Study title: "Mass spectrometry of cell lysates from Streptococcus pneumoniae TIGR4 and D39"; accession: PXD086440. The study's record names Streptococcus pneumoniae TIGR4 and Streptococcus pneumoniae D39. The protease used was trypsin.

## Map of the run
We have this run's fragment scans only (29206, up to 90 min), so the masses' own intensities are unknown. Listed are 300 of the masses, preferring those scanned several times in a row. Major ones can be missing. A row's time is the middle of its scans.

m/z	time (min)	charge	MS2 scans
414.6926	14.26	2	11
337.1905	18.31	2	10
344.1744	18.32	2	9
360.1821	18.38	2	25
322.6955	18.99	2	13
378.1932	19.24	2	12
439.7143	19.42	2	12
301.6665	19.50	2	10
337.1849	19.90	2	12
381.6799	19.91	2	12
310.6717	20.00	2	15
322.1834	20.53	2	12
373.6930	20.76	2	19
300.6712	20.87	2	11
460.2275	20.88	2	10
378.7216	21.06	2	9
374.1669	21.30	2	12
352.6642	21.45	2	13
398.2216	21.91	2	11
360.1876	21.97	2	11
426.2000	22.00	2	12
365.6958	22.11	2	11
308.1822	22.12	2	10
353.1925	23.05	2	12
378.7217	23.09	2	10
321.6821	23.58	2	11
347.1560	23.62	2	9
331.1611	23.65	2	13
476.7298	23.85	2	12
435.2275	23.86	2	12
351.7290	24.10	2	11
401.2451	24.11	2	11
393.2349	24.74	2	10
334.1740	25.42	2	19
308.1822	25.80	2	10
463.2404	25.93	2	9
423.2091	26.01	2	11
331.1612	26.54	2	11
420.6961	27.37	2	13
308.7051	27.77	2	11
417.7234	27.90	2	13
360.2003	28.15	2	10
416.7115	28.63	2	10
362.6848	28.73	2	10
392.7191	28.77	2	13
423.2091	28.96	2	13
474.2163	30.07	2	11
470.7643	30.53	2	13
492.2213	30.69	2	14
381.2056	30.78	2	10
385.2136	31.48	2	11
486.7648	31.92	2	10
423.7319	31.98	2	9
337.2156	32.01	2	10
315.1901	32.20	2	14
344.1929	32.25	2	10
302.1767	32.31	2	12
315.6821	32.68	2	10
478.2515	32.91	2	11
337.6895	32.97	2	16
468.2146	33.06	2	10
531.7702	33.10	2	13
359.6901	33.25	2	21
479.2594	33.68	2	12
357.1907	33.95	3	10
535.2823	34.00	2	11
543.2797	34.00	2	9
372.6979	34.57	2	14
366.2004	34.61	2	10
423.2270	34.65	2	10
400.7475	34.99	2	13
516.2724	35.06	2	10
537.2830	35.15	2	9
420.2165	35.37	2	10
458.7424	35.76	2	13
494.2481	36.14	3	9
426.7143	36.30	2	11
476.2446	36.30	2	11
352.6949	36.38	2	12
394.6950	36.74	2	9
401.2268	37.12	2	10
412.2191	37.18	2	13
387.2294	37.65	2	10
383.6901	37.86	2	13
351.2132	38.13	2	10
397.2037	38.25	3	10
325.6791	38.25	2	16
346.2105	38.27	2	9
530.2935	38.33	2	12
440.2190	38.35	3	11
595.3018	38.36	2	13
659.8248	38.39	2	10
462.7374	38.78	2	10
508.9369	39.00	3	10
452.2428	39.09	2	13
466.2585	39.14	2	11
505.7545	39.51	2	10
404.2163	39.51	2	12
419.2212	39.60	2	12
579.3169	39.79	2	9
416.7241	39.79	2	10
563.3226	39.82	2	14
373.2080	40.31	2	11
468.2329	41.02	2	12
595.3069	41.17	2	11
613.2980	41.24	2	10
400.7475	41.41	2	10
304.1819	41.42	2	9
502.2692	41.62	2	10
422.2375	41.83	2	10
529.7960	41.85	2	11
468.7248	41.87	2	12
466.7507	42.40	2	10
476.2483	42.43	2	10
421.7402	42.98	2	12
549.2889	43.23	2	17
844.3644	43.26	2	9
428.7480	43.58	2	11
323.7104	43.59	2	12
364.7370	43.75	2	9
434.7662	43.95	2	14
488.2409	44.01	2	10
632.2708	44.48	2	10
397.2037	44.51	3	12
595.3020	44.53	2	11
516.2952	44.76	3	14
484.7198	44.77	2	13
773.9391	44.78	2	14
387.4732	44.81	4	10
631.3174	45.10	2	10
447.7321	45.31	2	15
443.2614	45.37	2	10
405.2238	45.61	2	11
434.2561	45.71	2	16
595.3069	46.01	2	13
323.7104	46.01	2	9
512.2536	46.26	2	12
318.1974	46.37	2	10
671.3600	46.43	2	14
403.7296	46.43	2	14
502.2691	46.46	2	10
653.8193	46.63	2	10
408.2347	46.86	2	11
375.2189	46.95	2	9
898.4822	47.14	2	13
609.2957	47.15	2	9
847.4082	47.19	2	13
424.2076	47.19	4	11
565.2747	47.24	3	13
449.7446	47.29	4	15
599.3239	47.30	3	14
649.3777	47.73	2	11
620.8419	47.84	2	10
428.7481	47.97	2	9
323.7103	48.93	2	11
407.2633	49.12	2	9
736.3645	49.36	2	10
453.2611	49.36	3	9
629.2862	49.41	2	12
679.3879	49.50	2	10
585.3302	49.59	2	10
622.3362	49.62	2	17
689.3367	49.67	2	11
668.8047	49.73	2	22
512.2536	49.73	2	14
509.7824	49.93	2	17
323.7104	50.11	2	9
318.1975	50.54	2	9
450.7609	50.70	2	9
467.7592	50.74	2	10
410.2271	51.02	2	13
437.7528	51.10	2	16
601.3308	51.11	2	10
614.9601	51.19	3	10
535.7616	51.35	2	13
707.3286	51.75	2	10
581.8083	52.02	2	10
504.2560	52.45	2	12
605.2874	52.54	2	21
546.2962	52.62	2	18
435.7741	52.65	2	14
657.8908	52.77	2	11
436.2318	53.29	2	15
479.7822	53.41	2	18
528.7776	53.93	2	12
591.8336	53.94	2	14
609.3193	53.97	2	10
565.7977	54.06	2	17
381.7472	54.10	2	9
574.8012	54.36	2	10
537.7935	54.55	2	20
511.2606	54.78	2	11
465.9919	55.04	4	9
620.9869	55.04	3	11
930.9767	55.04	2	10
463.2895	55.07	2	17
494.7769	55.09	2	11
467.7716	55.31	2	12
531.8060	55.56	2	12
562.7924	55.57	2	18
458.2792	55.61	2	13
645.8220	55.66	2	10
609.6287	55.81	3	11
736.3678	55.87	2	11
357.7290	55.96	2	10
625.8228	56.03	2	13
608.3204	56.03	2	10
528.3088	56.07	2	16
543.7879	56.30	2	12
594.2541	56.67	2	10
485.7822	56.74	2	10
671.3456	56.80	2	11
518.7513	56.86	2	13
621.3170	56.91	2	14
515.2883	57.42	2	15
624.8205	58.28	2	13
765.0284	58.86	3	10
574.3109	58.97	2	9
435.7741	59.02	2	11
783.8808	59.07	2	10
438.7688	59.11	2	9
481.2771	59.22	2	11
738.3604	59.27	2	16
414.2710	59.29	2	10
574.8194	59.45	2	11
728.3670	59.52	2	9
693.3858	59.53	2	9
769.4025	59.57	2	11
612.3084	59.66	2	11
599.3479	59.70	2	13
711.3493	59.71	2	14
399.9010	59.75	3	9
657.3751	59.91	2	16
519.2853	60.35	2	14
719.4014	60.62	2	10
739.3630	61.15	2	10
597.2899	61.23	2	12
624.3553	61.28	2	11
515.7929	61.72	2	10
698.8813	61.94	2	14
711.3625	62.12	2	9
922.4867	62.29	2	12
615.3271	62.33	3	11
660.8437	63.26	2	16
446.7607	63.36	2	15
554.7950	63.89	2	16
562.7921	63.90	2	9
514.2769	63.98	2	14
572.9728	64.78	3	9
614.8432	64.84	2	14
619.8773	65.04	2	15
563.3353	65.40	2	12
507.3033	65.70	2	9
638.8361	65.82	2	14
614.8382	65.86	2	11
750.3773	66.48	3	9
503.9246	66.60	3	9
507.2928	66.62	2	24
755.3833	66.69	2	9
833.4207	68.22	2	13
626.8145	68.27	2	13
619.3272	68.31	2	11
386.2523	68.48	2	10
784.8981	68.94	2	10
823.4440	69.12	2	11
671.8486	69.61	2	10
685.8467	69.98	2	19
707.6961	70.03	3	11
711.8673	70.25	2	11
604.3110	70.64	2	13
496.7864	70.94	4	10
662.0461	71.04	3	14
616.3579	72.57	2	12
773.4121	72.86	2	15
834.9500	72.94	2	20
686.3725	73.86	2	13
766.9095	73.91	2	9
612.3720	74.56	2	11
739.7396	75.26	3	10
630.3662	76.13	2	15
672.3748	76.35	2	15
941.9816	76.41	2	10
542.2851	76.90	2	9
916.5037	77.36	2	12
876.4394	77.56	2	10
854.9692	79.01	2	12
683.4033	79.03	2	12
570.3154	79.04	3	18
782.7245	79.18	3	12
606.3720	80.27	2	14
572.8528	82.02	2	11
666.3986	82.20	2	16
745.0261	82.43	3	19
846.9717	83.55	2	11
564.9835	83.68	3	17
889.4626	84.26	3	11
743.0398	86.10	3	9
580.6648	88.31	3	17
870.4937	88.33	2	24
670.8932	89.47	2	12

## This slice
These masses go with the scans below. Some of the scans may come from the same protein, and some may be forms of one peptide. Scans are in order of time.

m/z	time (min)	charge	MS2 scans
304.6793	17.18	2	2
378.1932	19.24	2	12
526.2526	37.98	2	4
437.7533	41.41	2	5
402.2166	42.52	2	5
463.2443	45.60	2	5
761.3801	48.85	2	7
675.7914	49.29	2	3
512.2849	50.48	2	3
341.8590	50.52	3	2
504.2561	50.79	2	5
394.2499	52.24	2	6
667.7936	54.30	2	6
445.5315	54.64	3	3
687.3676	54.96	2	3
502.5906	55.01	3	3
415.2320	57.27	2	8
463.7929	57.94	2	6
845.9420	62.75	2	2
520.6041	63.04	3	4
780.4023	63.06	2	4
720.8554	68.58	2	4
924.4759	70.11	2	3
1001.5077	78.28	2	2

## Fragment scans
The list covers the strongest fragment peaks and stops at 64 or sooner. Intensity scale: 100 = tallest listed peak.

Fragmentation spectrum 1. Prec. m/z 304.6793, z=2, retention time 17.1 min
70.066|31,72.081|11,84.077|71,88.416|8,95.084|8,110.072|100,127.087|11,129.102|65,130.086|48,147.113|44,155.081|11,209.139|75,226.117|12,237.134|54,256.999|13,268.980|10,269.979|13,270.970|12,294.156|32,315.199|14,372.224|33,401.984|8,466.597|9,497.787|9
Fragment ions: -
Likeliest peptide: unknown

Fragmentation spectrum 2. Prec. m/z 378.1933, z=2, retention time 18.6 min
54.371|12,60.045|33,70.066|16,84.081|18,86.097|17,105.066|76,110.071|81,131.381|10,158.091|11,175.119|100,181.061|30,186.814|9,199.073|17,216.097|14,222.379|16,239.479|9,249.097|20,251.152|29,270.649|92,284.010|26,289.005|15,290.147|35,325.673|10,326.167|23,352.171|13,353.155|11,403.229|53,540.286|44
Fragment ions: -
Likeliest peptide: unassigned

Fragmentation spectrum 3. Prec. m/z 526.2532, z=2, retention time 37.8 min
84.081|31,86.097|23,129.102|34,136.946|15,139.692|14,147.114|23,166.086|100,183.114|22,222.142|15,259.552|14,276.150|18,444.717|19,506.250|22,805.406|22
Fragment ions: 147.114 -> y1 +K, 276.150 -> y2 +E, 506.250 -> y4 +TE, 805.406 -> y7 +GEI, 129.102 -> y1-H2O, 183.114 -> b2-CH4SO, 84.081 -> imm. K-NH3, 86.097 -> imm. L/I
Likeliest peptide: VM[Oxidation]GEITEEK (prob. 99%)
From: GMP synthase [glutamine-hydrolyzing] (guaA, Q04JQ8)

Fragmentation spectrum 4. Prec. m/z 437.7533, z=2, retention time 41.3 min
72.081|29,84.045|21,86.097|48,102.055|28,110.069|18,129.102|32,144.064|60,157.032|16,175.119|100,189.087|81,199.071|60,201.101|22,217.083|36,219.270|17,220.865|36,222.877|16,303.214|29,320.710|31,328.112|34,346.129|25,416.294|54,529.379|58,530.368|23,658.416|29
Fragment ions: 175.119 -> y1 +R, 303.214 -> y2 +K, 416.294 -> y3 +L, 529.379 -> y4 +L, 658.416 -> y5 +E, 217.083 -> b2 +DT, 346.129 -> b3 +E, 320.710 -> y5-H2O(2+), 199.071 -> b2-H2O, 328.112 -> b3-H2O, 189.087 -> a2, 84.045 -> imm. E-H2O, 86.097 -> imm. L/I, 102.055 -> imm. E
Likeliest peptide: DTELLKR (prob. 99%)
From: Asparagine--tRNA ligase (asnS, Q97PR0)

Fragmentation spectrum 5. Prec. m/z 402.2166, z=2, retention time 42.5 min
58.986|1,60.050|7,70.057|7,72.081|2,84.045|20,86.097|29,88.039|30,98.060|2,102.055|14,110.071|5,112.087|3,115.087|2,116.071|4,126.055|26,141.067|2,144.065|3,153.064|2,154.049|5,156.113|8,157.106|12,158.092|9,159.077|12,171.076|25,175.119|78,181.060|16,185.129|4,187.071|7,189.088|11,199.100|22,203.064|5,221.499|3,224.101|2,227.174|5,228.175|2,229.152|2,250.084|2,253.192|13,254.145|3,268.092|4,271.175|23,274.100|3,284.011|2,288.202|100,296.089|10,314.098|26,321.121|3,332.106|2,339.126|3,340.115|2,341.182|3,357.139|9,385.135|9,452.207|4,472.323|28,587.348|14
Fragment ions: 175.119 -> y1 +R, 288.202 -> y2 +L, 472.323 -> y4 +AI, 587.348 -> y5 +D, 332.106 -> b3 +ESD, 157.106 -> y1-H2O, 158.092 -> y1-NH3, 271.175 -> y2-NH3, 314.098 -> b3-H2O, 385.135 -> b4-H2O, 102.055 -> a1, 189.088 -> a2, 159.077 -> int. DA-CO, 185.129 -> int. AI, 187.071 -> int. DA, 203.064 -> int. SD, 227.174 -> int. IL, 274.100 -> int. SDA, 84.045 -> imm. E-H2O, 86.097 -> imm. L/I, 88.039 -> imm. D, 112.087 -> imm. R-NH3
Likeliest peptide: ESDAILR (prob. 90%)
From: GMP synthase [glutamine-hydrolyzing] (guaA, Q04JQ8)

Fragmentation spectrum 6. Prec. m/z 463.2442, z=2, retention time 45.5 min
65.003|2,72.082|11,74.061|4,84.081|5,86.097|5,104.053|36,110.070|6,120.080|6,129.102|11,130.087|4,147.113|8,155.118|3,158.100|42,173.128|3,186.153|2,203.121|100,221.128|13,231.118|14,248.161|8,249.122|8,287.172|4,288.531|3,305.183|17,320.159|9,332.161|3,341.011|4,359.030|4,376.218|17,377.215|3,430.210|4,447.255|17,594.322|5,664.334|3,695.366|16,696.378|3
Fragment ions: 147.113 -> y1 +K, 248.161 -> y2 +T, 305.183 -> y3 +G, 376.218 -> y4 +A, 447.255 -> y5 +A, 594.322 -> y6 +F, 695.366 -> y7 +T, 231.118 -> b2 +MV, 332.161 -> b3 +T, 129.102 -> y1-H2O, 130.087 -> y1-NH3, 287.172 -> y3-H2O, 203.121 -> a2, 221.128 -> int. TF-CO, 249.122 -> int. TF, 320.159 -> int. TFA, 72.082 -> imm. V, 74.061 -> imm. T, 84.081 -> imm. K-NH3, 104.053 -> imm. M, 120.080 -> imm. F
Likeliest peptide: MVTFAAGTK (prob. 99%)
From: Asparagine--tRNA ligase (asnS, Q97PR0)

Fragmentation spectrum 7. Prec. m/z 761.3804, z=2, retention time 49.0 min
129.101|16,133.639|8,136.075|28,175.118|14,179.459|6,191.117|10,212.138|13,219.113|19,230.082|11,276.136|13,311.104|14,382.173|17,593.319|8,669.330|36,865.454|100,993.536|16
Fragment ions: 175.118 -> y1 +R, 669.330 -> y6, 865.454 -> y8 +PV, 993.536 -> y9 +K, 219.113 -> b2 +AF, 382.173 -> b3 +Y, 191.117 -> a2, 276.136 -> int. M[Oxidation]K, 311.104 -> int. YM[Oxidation], 136.075 -> imm. Y
Likeliest peptide: AFYM[Oxidation]KPVPGNPER (prob. 99%)
From: Asparagine--tRNA ligase (asnS, Q97PR0)

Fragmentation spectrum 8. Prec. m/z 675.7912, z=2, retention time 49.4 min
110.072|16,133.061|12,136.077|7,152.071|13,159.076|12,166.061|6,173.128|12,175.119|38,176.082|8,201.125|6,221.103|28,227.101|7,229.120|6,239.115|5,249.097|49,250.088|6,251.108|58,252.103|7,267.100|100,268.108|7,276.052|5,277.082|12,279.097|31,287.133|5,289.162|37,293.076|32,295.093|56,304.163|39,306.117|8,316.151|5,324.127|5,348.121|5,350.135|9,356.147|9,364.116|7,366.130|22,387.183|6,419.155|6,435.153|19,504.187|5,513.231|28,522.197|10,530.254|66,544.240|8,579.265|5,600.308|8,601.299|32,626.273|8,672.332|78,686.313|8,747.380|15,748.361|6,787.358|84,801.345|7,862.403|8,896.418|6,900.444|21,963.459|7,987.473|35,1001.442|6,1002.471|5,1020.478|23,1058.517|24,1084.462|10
Fragment ions: 175.119 -> y1 +R, 289.162 -> y2 +N, 1084.462 -> y9, 324.127 -> b3 +EHG, 600.308 -> y5-CH4SO, 747.380 -> y6-CH4SO, 862.403 -> y7-CH4SO, 963.459 -> y8-CH4SO, 1020.478 -> y9-CH4SO, 249.097 -> b2-H2O, 306.117 -> b3-H2O, 522.197 -> b5-H2O, 239.115 -> a2, 110.072 -> imm. H
Likeliest peptide: EHGTDFLM[Oxidation]DNR (prob. 90%)
From: Asparagine--tRNA ligase (asnS, Q97PR0)

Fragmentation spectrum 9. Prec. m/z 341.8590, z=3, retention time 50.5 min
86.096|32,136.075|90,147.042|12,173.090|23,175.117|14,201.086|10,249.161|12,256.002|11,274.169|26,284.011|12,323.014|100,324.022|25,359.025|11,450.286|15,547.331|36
Fragment ions: 175.117 -> y1 +R, 450.286 -> y3 +FK, 547.331 -> y4 +P, 274.169 -> y4(2+), 249.161 -> a2, 173.090 -> int. AE-CO, 201.086 -> int. AE, 86.096 -> imm. L/I, 136.075 -> imm. Y
Likeliest peptide: YIAEPFKR (prob. 90%)
From: Asparagine--tRNA ligase (asnS, Q97PR0)

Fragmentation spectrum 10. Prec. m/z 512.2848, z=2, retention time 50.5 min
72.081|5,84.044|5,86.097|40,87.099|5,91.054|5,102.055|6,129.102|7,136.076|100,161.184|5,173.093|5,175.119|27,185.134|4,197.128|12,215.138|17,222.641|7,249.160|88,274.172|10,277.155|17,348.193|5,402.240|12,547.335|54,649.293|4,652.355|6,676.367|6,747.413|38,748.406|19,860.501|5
Same neutral mass as scan 9, at another charge and at about the same time. Recurring here: scan 9's y1, y4 and y4(2+).
Fragment ions: 175.119 -> y1 +R, 547.335 -> y4 +PFK, 274.172 -> y4(2+), 747.413 -> y6 +AE, 860.501 -> y7 +I, 277.155 -> b2 +YI, 348.193 -> b3 +A, 249.160 -> a2, 84.044 -> imm. E-H2O, 86.097 -> imm. L/I, 102.055 -> imm. E, 136.076 -> imm. Y, 87.099 -> imm. L/I M+1
Likeliest peptide: YIAEPFKR (prob. 99%)
From: Asparagine--tRNA ligase (asnS, Q97PR0)

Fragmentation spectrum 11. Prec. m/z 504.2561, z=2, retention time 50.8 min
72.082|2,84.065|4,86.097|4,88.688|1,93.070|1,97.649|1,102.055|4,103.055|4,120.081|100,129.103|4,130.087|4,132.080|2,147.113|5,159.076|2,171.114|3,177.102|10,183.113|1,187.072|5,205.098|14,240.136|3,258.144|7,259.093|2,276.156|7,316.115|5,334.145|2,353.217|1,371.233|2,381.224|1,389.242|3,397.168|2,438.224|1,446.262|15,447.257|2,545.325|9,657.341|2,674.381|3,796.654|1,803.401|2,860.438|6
Fragment ions: 147.113 -> y1 +K, 276.156 -> y2 +E, 389.242 -> y3 +L, 446.262 -> y4 +G, 545.325 -> y5 +V, 674.381 -> y6 +E, 860.438 -> y8 +GE, 205.098 -> b2 +FG, 334.145 -> b3 +E, 129.103 -> y1-H2O, 130.087 -> y1-NH3, 258.144 -> y2-H2O, 371.233 -> y3-H2O, 657.341 -> y6-NH3, 177.102 -> a2, 159.076 -> int. GE-CO, 171.114 -> int. GL, 187.072 -> int. GE, 259.093 -> int. EE, 316.115 -> int. GEE, 72.082 -> imm. V, 86.097 -> imm. L/I, 102.055 -> imm. E, 120.081 -> imm. F
Likeliest peptide: FGEEVGLEK (prob. 99%)
From: Asparagine--tRNA ligase (asnS, Q97PR0)

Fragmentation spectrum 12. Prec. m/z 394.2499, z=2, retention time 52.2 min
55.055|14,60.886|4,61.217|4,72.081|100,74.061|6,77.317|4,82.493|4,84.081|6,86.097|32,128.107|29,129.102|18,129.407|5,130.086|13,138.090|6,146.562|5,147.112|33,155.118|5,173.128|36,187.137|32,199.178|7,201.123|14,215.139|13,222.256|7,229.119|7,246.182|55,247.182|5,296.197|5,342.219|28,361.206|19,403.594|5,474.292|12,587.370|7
Fragment ions: 147.112 -> y1 +K, 246.182 -> y2 +V, 361.206 -> y3 +D, 474.292 -> y4 +I, 587.370 -> y5 +I, 201.123 -> b2 +VT, 129.102 -> y1-H2O, 130.086 -> y1-NH3, 296.197 -> b3-H2O, 173.128 -> a2, 215.139 -> int. TI, 229.119 -> int. ID, 72.081 -> imm. V, 74.061 -> imm. T, 84.081 -> imm. K-NH3, 86.097 -> imm. L/I
Likeliest peptide: VTIIDVK (prob. 99%)
From: Asparagine--tRNA ligase (asnS, Q97PR0)

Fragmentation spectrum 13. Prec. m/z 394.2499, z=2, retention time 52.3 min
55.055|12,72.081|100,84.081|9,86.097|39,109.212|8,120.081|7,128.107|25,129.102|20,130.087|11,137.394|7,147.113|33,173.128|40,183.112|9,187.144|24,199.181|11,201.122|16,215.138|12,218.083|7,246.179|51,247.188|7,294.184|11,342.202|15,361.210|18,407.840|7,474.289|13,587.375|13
Same precursor as scan 12 and at about the same time. Recurring here: that scan's b2, y1, y2, y3, y4 and y5.
Fragment ions: 147.113 -> y1 +K, 246.179 -> y2 +V, 361.210 -> y3 +D, 474.289 -> y4 +I, 587.375 -> y5 +I, 201.122 -> b2 +VT, 129.102 -> y1-H2O, 130.087 -> y1-NH3, 183.112 -> b2-H2O, 173.128 -> a2, 187.144 -> int. TI-CO, 215.138 -> int. TI, 342.202 -> int. IID, 72.081 -> imm. V, 84.081 -> imm. K-NH3, 86.097 -> imm. L/I
Likeliest peptide: VTIIDVK (prob. 99%)
From: Asparagine--tRNA ligase (asnS, Q97PR0)

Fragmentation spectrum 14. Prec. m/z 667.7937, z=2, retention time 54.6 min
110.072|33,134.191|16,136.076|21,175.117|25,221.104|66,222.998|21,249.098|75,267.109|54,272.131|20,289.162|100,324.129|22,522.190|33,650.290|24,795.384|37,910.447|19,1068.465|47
Against scan 8, the neutral mass is about 16.00 Da lighter. The peaks in common include that scan's b3, y1 and y2. Shifted by that mass: that scan's y9 to 1068.465.
Fragment ions: 175.117 -> y1 +R, 289.162 -> y2 +N, 795.384 -> y6, 1068.465 -> y9 +GTD, 267.109 -> b2 +EH, 324.129 -> b3 +G, 272.131 -> y2-NH3, 249.098 -> b2-H2O, 522.190 -> b5-H2O, 110.072 -> imm. H
Likeliest peptide: EHGTDFLMDNR (prob. 99%)
From: Asparagine--tRNA ligase (asnS, Q97PR0)

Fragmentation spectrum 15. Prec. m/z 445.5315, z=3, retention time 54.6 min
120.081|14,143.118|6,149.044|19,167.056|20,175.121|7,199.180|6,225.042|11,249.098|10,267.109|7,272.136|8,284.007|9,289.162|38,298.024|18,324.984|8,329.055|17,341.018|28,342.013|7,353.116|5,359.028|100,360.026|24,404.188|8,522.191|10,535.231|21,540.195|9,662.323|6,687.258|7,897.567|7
The same neutral mass as scan 14, in a different charge state and at about the same time. Shared peaks include that scan's b2, y1 and y2.
Fragment ions: 175.121 -> y1 +R, 289.162 -> y2 +N, 404.188 -> y3 +D, 535.231 -> y4 +M, 267.109 -> b2 +EH, 540.195 -> b5 +GTD, 272.136 -> y2-NH3, 249.098 -> b2-H2O, 522.191 -> b5-H2O, 120.081 -> imm. F
Likeliest peptide: EHGTDFLMDNR (prob. 99%)
From: Asparagine--tRNA ligase (asnS, Q97PR0)

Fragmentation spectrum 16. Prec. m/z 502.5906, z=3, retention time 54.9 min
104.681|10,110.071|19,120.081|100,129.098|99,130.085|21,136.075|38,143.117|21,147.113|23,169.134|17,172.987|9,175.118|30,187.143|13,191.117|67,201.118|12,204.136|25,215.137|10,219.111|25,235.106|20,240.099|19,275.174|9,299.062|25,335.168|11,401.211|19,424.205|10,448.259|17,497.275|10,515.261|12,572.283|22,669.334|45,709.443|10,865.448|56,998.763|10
Compared with scan 7, this peptide measures about 16.00 Da lighter. The peaks in common include scan 7's b2, y1, y6 and y8.
Fragment ions: 175.118 -> y1 +R, 401.211 -> y3 +PE, 515.261 -> y4 +N, 572.283 -> y5 +G, 669.334 -> y6 +P, 335.168 -> y6(2+), 865.448 -> y8 +PV, 497.275 -> y9(2+) +K, 219.111 -> b2 +AF, 191.117 -> a2, 120.081 -> imm. F, 136.075 -> imm. Y
Likeliest peptide: AFYMKPVPGNPER (prob. 99%)
From: Asparagine--tRNA ligase (asnS, Q97PR0)

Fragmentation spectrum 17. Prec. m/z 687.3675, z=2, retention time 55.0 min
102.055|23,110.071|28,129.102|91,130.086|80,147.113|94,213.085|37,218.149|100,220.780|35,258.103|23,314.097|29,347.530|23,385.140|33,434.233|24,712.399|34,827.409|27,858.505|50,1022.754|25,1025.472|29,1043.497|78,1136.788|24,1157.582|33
Fragment ions: 147.113 -> y1 +K, 218.149 -> y2 +A, 858.505 -> y7, 1043.497 -> b9, 129.102 -> y1-H2O, 130.086 -> y1-NH3, 314.097 -> b3-H2O, 385.140 -> b4-H2O, 1025.472 -> b9-H2O, 102.055 -> a1
Likeliest peptide: ESDAILREEIAK (prob. 90%)
From: GMP synthase [glutamine-hydrolyzing] (guaA, Q04JQ8)

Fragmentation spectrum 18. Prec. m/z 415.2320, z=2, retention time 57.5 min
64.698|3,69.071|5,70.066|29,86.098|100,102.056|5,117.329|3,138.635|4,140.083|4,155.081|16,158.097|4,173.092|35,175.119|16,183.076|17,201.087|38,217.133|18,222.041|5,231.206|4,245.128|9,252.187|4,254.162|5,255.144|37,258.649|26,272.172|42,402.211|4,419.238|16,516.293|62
Fragment ions: 175.119 -> y1 +R, 272.172 -> y2 +P, 419.238 -> y3 +F, 516.293 -> y4 +P, 258.649 -> y4(2+), 201.087 -> b2 +EA, 254.162 -> y2-H2O, 255.144 -> y2-NH3, 402.211 -> y3-NH3, 183.076 -> b2-H2O, 102.056 -> a1, 173.092 -> a2, 217.133 -> int. PF-CO, 245.128 -> int. PF, 70.066 -> imm. P, 86.098 -> imm. L/I
Likeliest peptide: EAIPFPR (prob. 99%)
From: Asparagine--tRNA ligase (asnS, Q97PR0)

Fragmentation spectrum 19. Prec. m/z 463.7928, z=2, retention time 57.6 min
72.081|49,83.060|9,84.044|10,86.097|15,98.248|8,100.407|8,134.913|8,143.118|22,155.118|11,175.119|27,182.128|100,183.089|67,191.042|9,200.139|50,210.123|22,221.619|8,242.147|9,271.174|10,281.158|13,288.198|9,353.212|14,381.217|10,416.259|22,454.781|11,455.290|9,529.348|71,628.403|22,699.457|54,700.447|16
Fragment ions: 175.119 -> y1 +R, 288.198 -> y2 +I, 416.259 -> y3 +Q, 529.348 -> y4 +L, 628.403 -> y5 +V, 699.457 -> y6 +A, 210.123 -> b2-H2O, 281.158 -> b3-H2O, 381.217 -> b4-NH3, 200.139 -> a2, 271.174 -> a3, 454.781 -> p-H2O(2+), 242.147 -> int. LQ, 72.081 -> imm. V, 84.044 -> imm. Q-NH3, 86.097 -> imm. L/I
Likeliest peptide: QVAVLQIR (prob. 99%)
From: Asparagine--tRNA ligase (asnS, Q97PR0)

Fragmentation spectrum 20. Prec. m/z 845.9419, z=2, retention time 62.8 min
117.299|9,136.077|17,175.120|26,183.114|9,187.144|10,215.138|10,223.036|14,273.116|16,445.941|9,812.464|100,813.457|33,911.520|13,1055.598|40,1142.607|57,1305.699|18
Fragment ions: 175.120 -> y1 +R, 812.464 -> y7, 911.520 -> y8 +V, 1055.598 -> y10 +GS, 1142.607 -> y11 +S, 1305.699 -> y12 +Y, 215.138 -> b2 +IT, 273.116 -> y2-NH3, 187.144 -> a2, 136.077 -> imm. Y
Likeliest peptide: ITGNYSGSVPLQAIDR (prob. 90%)
From: YbbR-like lipoprotein, putative (SPD_1391, A0A0H2ZR21)

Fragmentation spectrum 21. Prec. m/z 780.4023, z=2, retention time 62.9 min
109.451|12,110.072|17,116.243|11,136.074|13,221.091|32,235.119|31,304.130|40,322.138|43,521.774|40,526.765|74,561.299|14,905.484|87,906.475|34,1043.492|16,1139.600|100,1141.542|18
Fragment ions: 905.484 -> y9, 521.774 -> y10(2+) +H, 1139.600 -> y11 +P, 221.091 -> b2 +YG, 322.138 -> b3 +T, 561.299 -> y11-H2O(2+), 304.130 -> b3-H2O, 235.119 -> int. PH, 110.072 -> imm. H, 136.074 -> imm. Y
Likeliest peptide: YGTVPHGGFGIGIER (prob. 90%)
From: Asparagine--tRNA ligase (asnS, Q97PR0)

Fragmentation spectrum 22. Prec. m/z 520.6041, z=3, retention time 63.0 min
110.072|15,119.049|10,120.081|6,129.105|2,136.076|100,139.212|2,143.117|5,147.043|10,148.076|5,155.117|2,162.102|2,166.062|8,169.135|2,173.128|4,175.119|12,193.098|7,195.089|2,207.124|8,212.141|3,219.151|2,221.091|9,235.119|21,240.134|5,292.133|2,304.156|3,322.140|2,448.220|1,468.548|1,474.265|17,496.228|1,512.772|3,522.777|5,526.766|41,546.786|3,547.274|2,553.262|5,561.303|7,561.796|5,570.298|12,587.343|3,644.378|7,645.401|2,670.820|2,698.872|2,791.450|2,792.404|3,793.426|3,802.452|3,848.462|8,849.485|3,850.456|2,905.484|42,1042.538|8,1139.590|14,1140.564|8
The same neutral mass as scan 21, in a different charge state and at about the same time. Shared peaks include scan 21's b2, b3, y9 and y11.
Fragment ions: 175.119 -> y1 +R, 304.156 -> y2 +E, 474.265 -> y4 +GI, 587.343 -> y5 +I, 644.378 -> y6 +G, 791.450 -> y7 +F, 848.462 -> y8 +G, 905.484 -> y9 +G, 1042.538 -> y10 +H, 1139.590 -> y11 +P, 570.298 -> y11(2+), 698.872 -> y14(2+) +GTV, 221.091 -> b2 +YG, 322.140 -> b3 +T, 512.772 -> y10-H2O(2+), 561.303 -> y11-H2O(2+), 561.796 -> y11-NH3(2+), 193.098 -> a2, 195.089 -> int. HG, 207.124 -> int. PH-CO, 235.119 -> int. PH, 496.228 -> int. PHGGF, 110.072 -> imm. H, 120.081 -> imm. F, 136.076 -> imm. Y
Likeliest peptide: YGTVPHGGFGIGIER (prob. 99%)
From: Asparagine--tRNA ligase (asnS, Q97PR0)

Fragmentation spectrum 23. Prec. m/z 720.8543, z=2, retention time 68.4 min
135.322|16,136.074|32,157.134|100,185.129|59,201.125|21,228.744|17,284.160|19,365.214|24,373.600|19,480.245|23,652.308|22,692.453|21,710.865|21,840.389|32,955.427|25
Fragment ions: 365.214 -> y3 +FAK, 480.245 -> y4 +D, 840.389 -> y8, 955.427 -> y9 +D, 185.129 -> b2 +AI, 201.125 -> y2-NH3, 157.134 -> a2
Likeliest peptide: AITSIDGMTADFAK (prob. 90%)
From: GMP synthase [glutamine-hydrolyzing] (guaA, Q04JQ8)

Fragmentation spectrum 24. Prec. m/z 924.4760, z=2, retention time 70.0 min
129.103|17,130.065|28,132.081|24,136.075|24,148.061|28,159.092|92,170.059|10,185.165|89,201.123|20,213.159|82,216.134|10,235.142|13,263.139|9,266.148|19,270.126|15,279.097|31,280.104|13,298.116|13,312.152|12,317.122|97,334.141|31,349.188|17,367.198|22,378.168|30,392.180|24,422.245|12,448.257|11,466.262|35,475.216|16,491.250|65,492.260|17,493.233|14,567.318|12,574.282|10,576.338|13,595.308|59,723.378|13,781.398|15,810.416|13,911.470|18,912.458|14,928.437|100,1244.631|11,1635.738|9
Fragment ions: 148.061 -> y1 +E, 334.141 -> y2 +W, 928.437 -> y8, 1244.631 -> y11 +TSK, 213.159 -> b2 +IV, 491.250 -> b4 +YD, 185.165 -> a2, 201.123 -> int. TV, 216.134 -> int. SK, 235.142 -> int. VY-CO, 263.139 -> int. VY, 266.148 -> int. PPA, 279.097 -> int. YD, 367.198 -> int. PPAT, 378.168 -> int. VYD, 392.180 -> int. YDI, 493.233 -> int. YDIT, 595.308 -> int. PPATVE, 136.075 -> imm. Y, 159.092 -> imm. W
Likeliest peptide: IVYDITSKPPATVEWE (prob. 90%)
From: GMP synthase [glutamine-hydrolyzing] (guaA, Q04JQ8)

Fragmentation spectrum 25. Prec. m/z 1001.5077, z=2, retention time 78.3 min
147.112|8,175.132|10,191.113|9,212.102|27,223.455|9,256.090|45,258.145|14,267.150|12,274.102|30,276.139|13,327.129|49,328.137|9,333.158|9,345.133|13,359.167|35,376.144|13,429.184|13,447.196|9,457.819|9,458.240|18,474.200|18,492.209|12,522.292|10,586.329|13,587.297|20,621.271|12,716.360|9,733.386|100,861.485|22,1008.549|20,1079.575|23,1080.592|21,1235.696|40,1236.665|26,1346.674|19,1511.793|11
Fragment ions: 147.112 -> y1 +K, 522.292 -> y4 +FVE, 733.386 -> y6 +PN, 861.485 -> y7 +K, 1008.549 -> y8 +F, 1079.575 -> y9 +A, 274.102 -> b3 +DGT, 492.209 -> b5 +AF, 258.145 -> y2-H2O, 716.360 -> y6-NH3, 256.090 -> b3-H2O, 327.129 -> b4-H2O, 474.200 -> b5-H2O, 621.271 -> b6-H2O, 212.102 -> int. PN, 333.158 -> int. FQG, 359.167 -> int. PNF, 458.240 -> int. PNFV
Likeliest peptide: DGTAFFQGVAFKPNFVEK (prob. 99%)
From: Asparagine--tRNA ligase (asnS, Q97PR0)

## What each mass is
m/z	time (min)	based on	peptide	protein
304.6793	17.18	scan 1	unlabelled	-
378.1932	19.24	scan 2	unlabelled	-
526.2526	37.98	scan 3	VM[Oxidation]GEITEEK	guaA
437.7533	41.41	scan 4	DTELLKR	asnS
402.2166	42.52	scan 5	ESDAILR	guaA
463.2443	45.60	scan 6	MVTFAAGTK	asnS
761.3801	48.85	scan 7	AFYM[Oxidation]KPVPGNPER	asnS
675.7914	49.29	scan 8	EHGTDFLM[Oxidation]DNR	asnS
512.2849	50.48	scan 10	YIAEPFKR	asnS
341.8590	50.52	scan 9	YIAEPFKR	asnS
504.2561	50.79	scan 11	FGEEVGLEK	asnS
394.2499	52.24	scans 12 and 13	VTIIDVK	asnS
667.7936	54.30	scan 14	EHGTDFLMDNR	asnS
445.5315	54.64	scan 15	EHGTDFLMDNR	asnS
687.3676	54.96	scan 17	ESDAILREEIAK	guaA
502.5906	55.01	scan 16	AFYMKPVPGNPER	asnS
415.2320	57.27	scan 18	EAIPFPR	asnS
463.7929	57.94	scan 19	QVAVLQIR	asnS
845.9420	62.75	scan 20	ITGNYSGSVPLQAIDR	YbbR-like lipoprotein, putative (A0A0H2ZR21)
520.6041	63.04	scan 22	YGTVPHGGFGIGIER	asnS
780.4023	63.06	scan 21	YGTVPHGGFGIGIER	asnS
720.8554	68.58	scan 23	AITSIDGMTADFAK	guaA
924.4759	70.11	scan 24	IVYDITSKPPATVEWE	guaA
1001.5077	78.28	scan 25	DGTAFFQGVAFKPNFVEK	asnS

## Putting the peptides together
- Scans 3, 5, 17, 23 and 24: 5 peptides of GMP synthase [glutamine-hydrolyzing] (guaA, Q04JQ8). These scans cover residues 407-415, 421-432, 469-482 and 505-520 of its 520 residues.
- Scans 4, 6, 7, 8, 9, 10, 11, 12, 13, 14, 15, 16, 18, 19, 21, 22 and 25: 11 peptides of Asparagine--tRNA ligase (asnS, Q97PR0). These scans cover residues 5-11, 40-66, 117-127, 136-143, 273-287, 344-356, 407-430 and 434-440 of its 447 residues.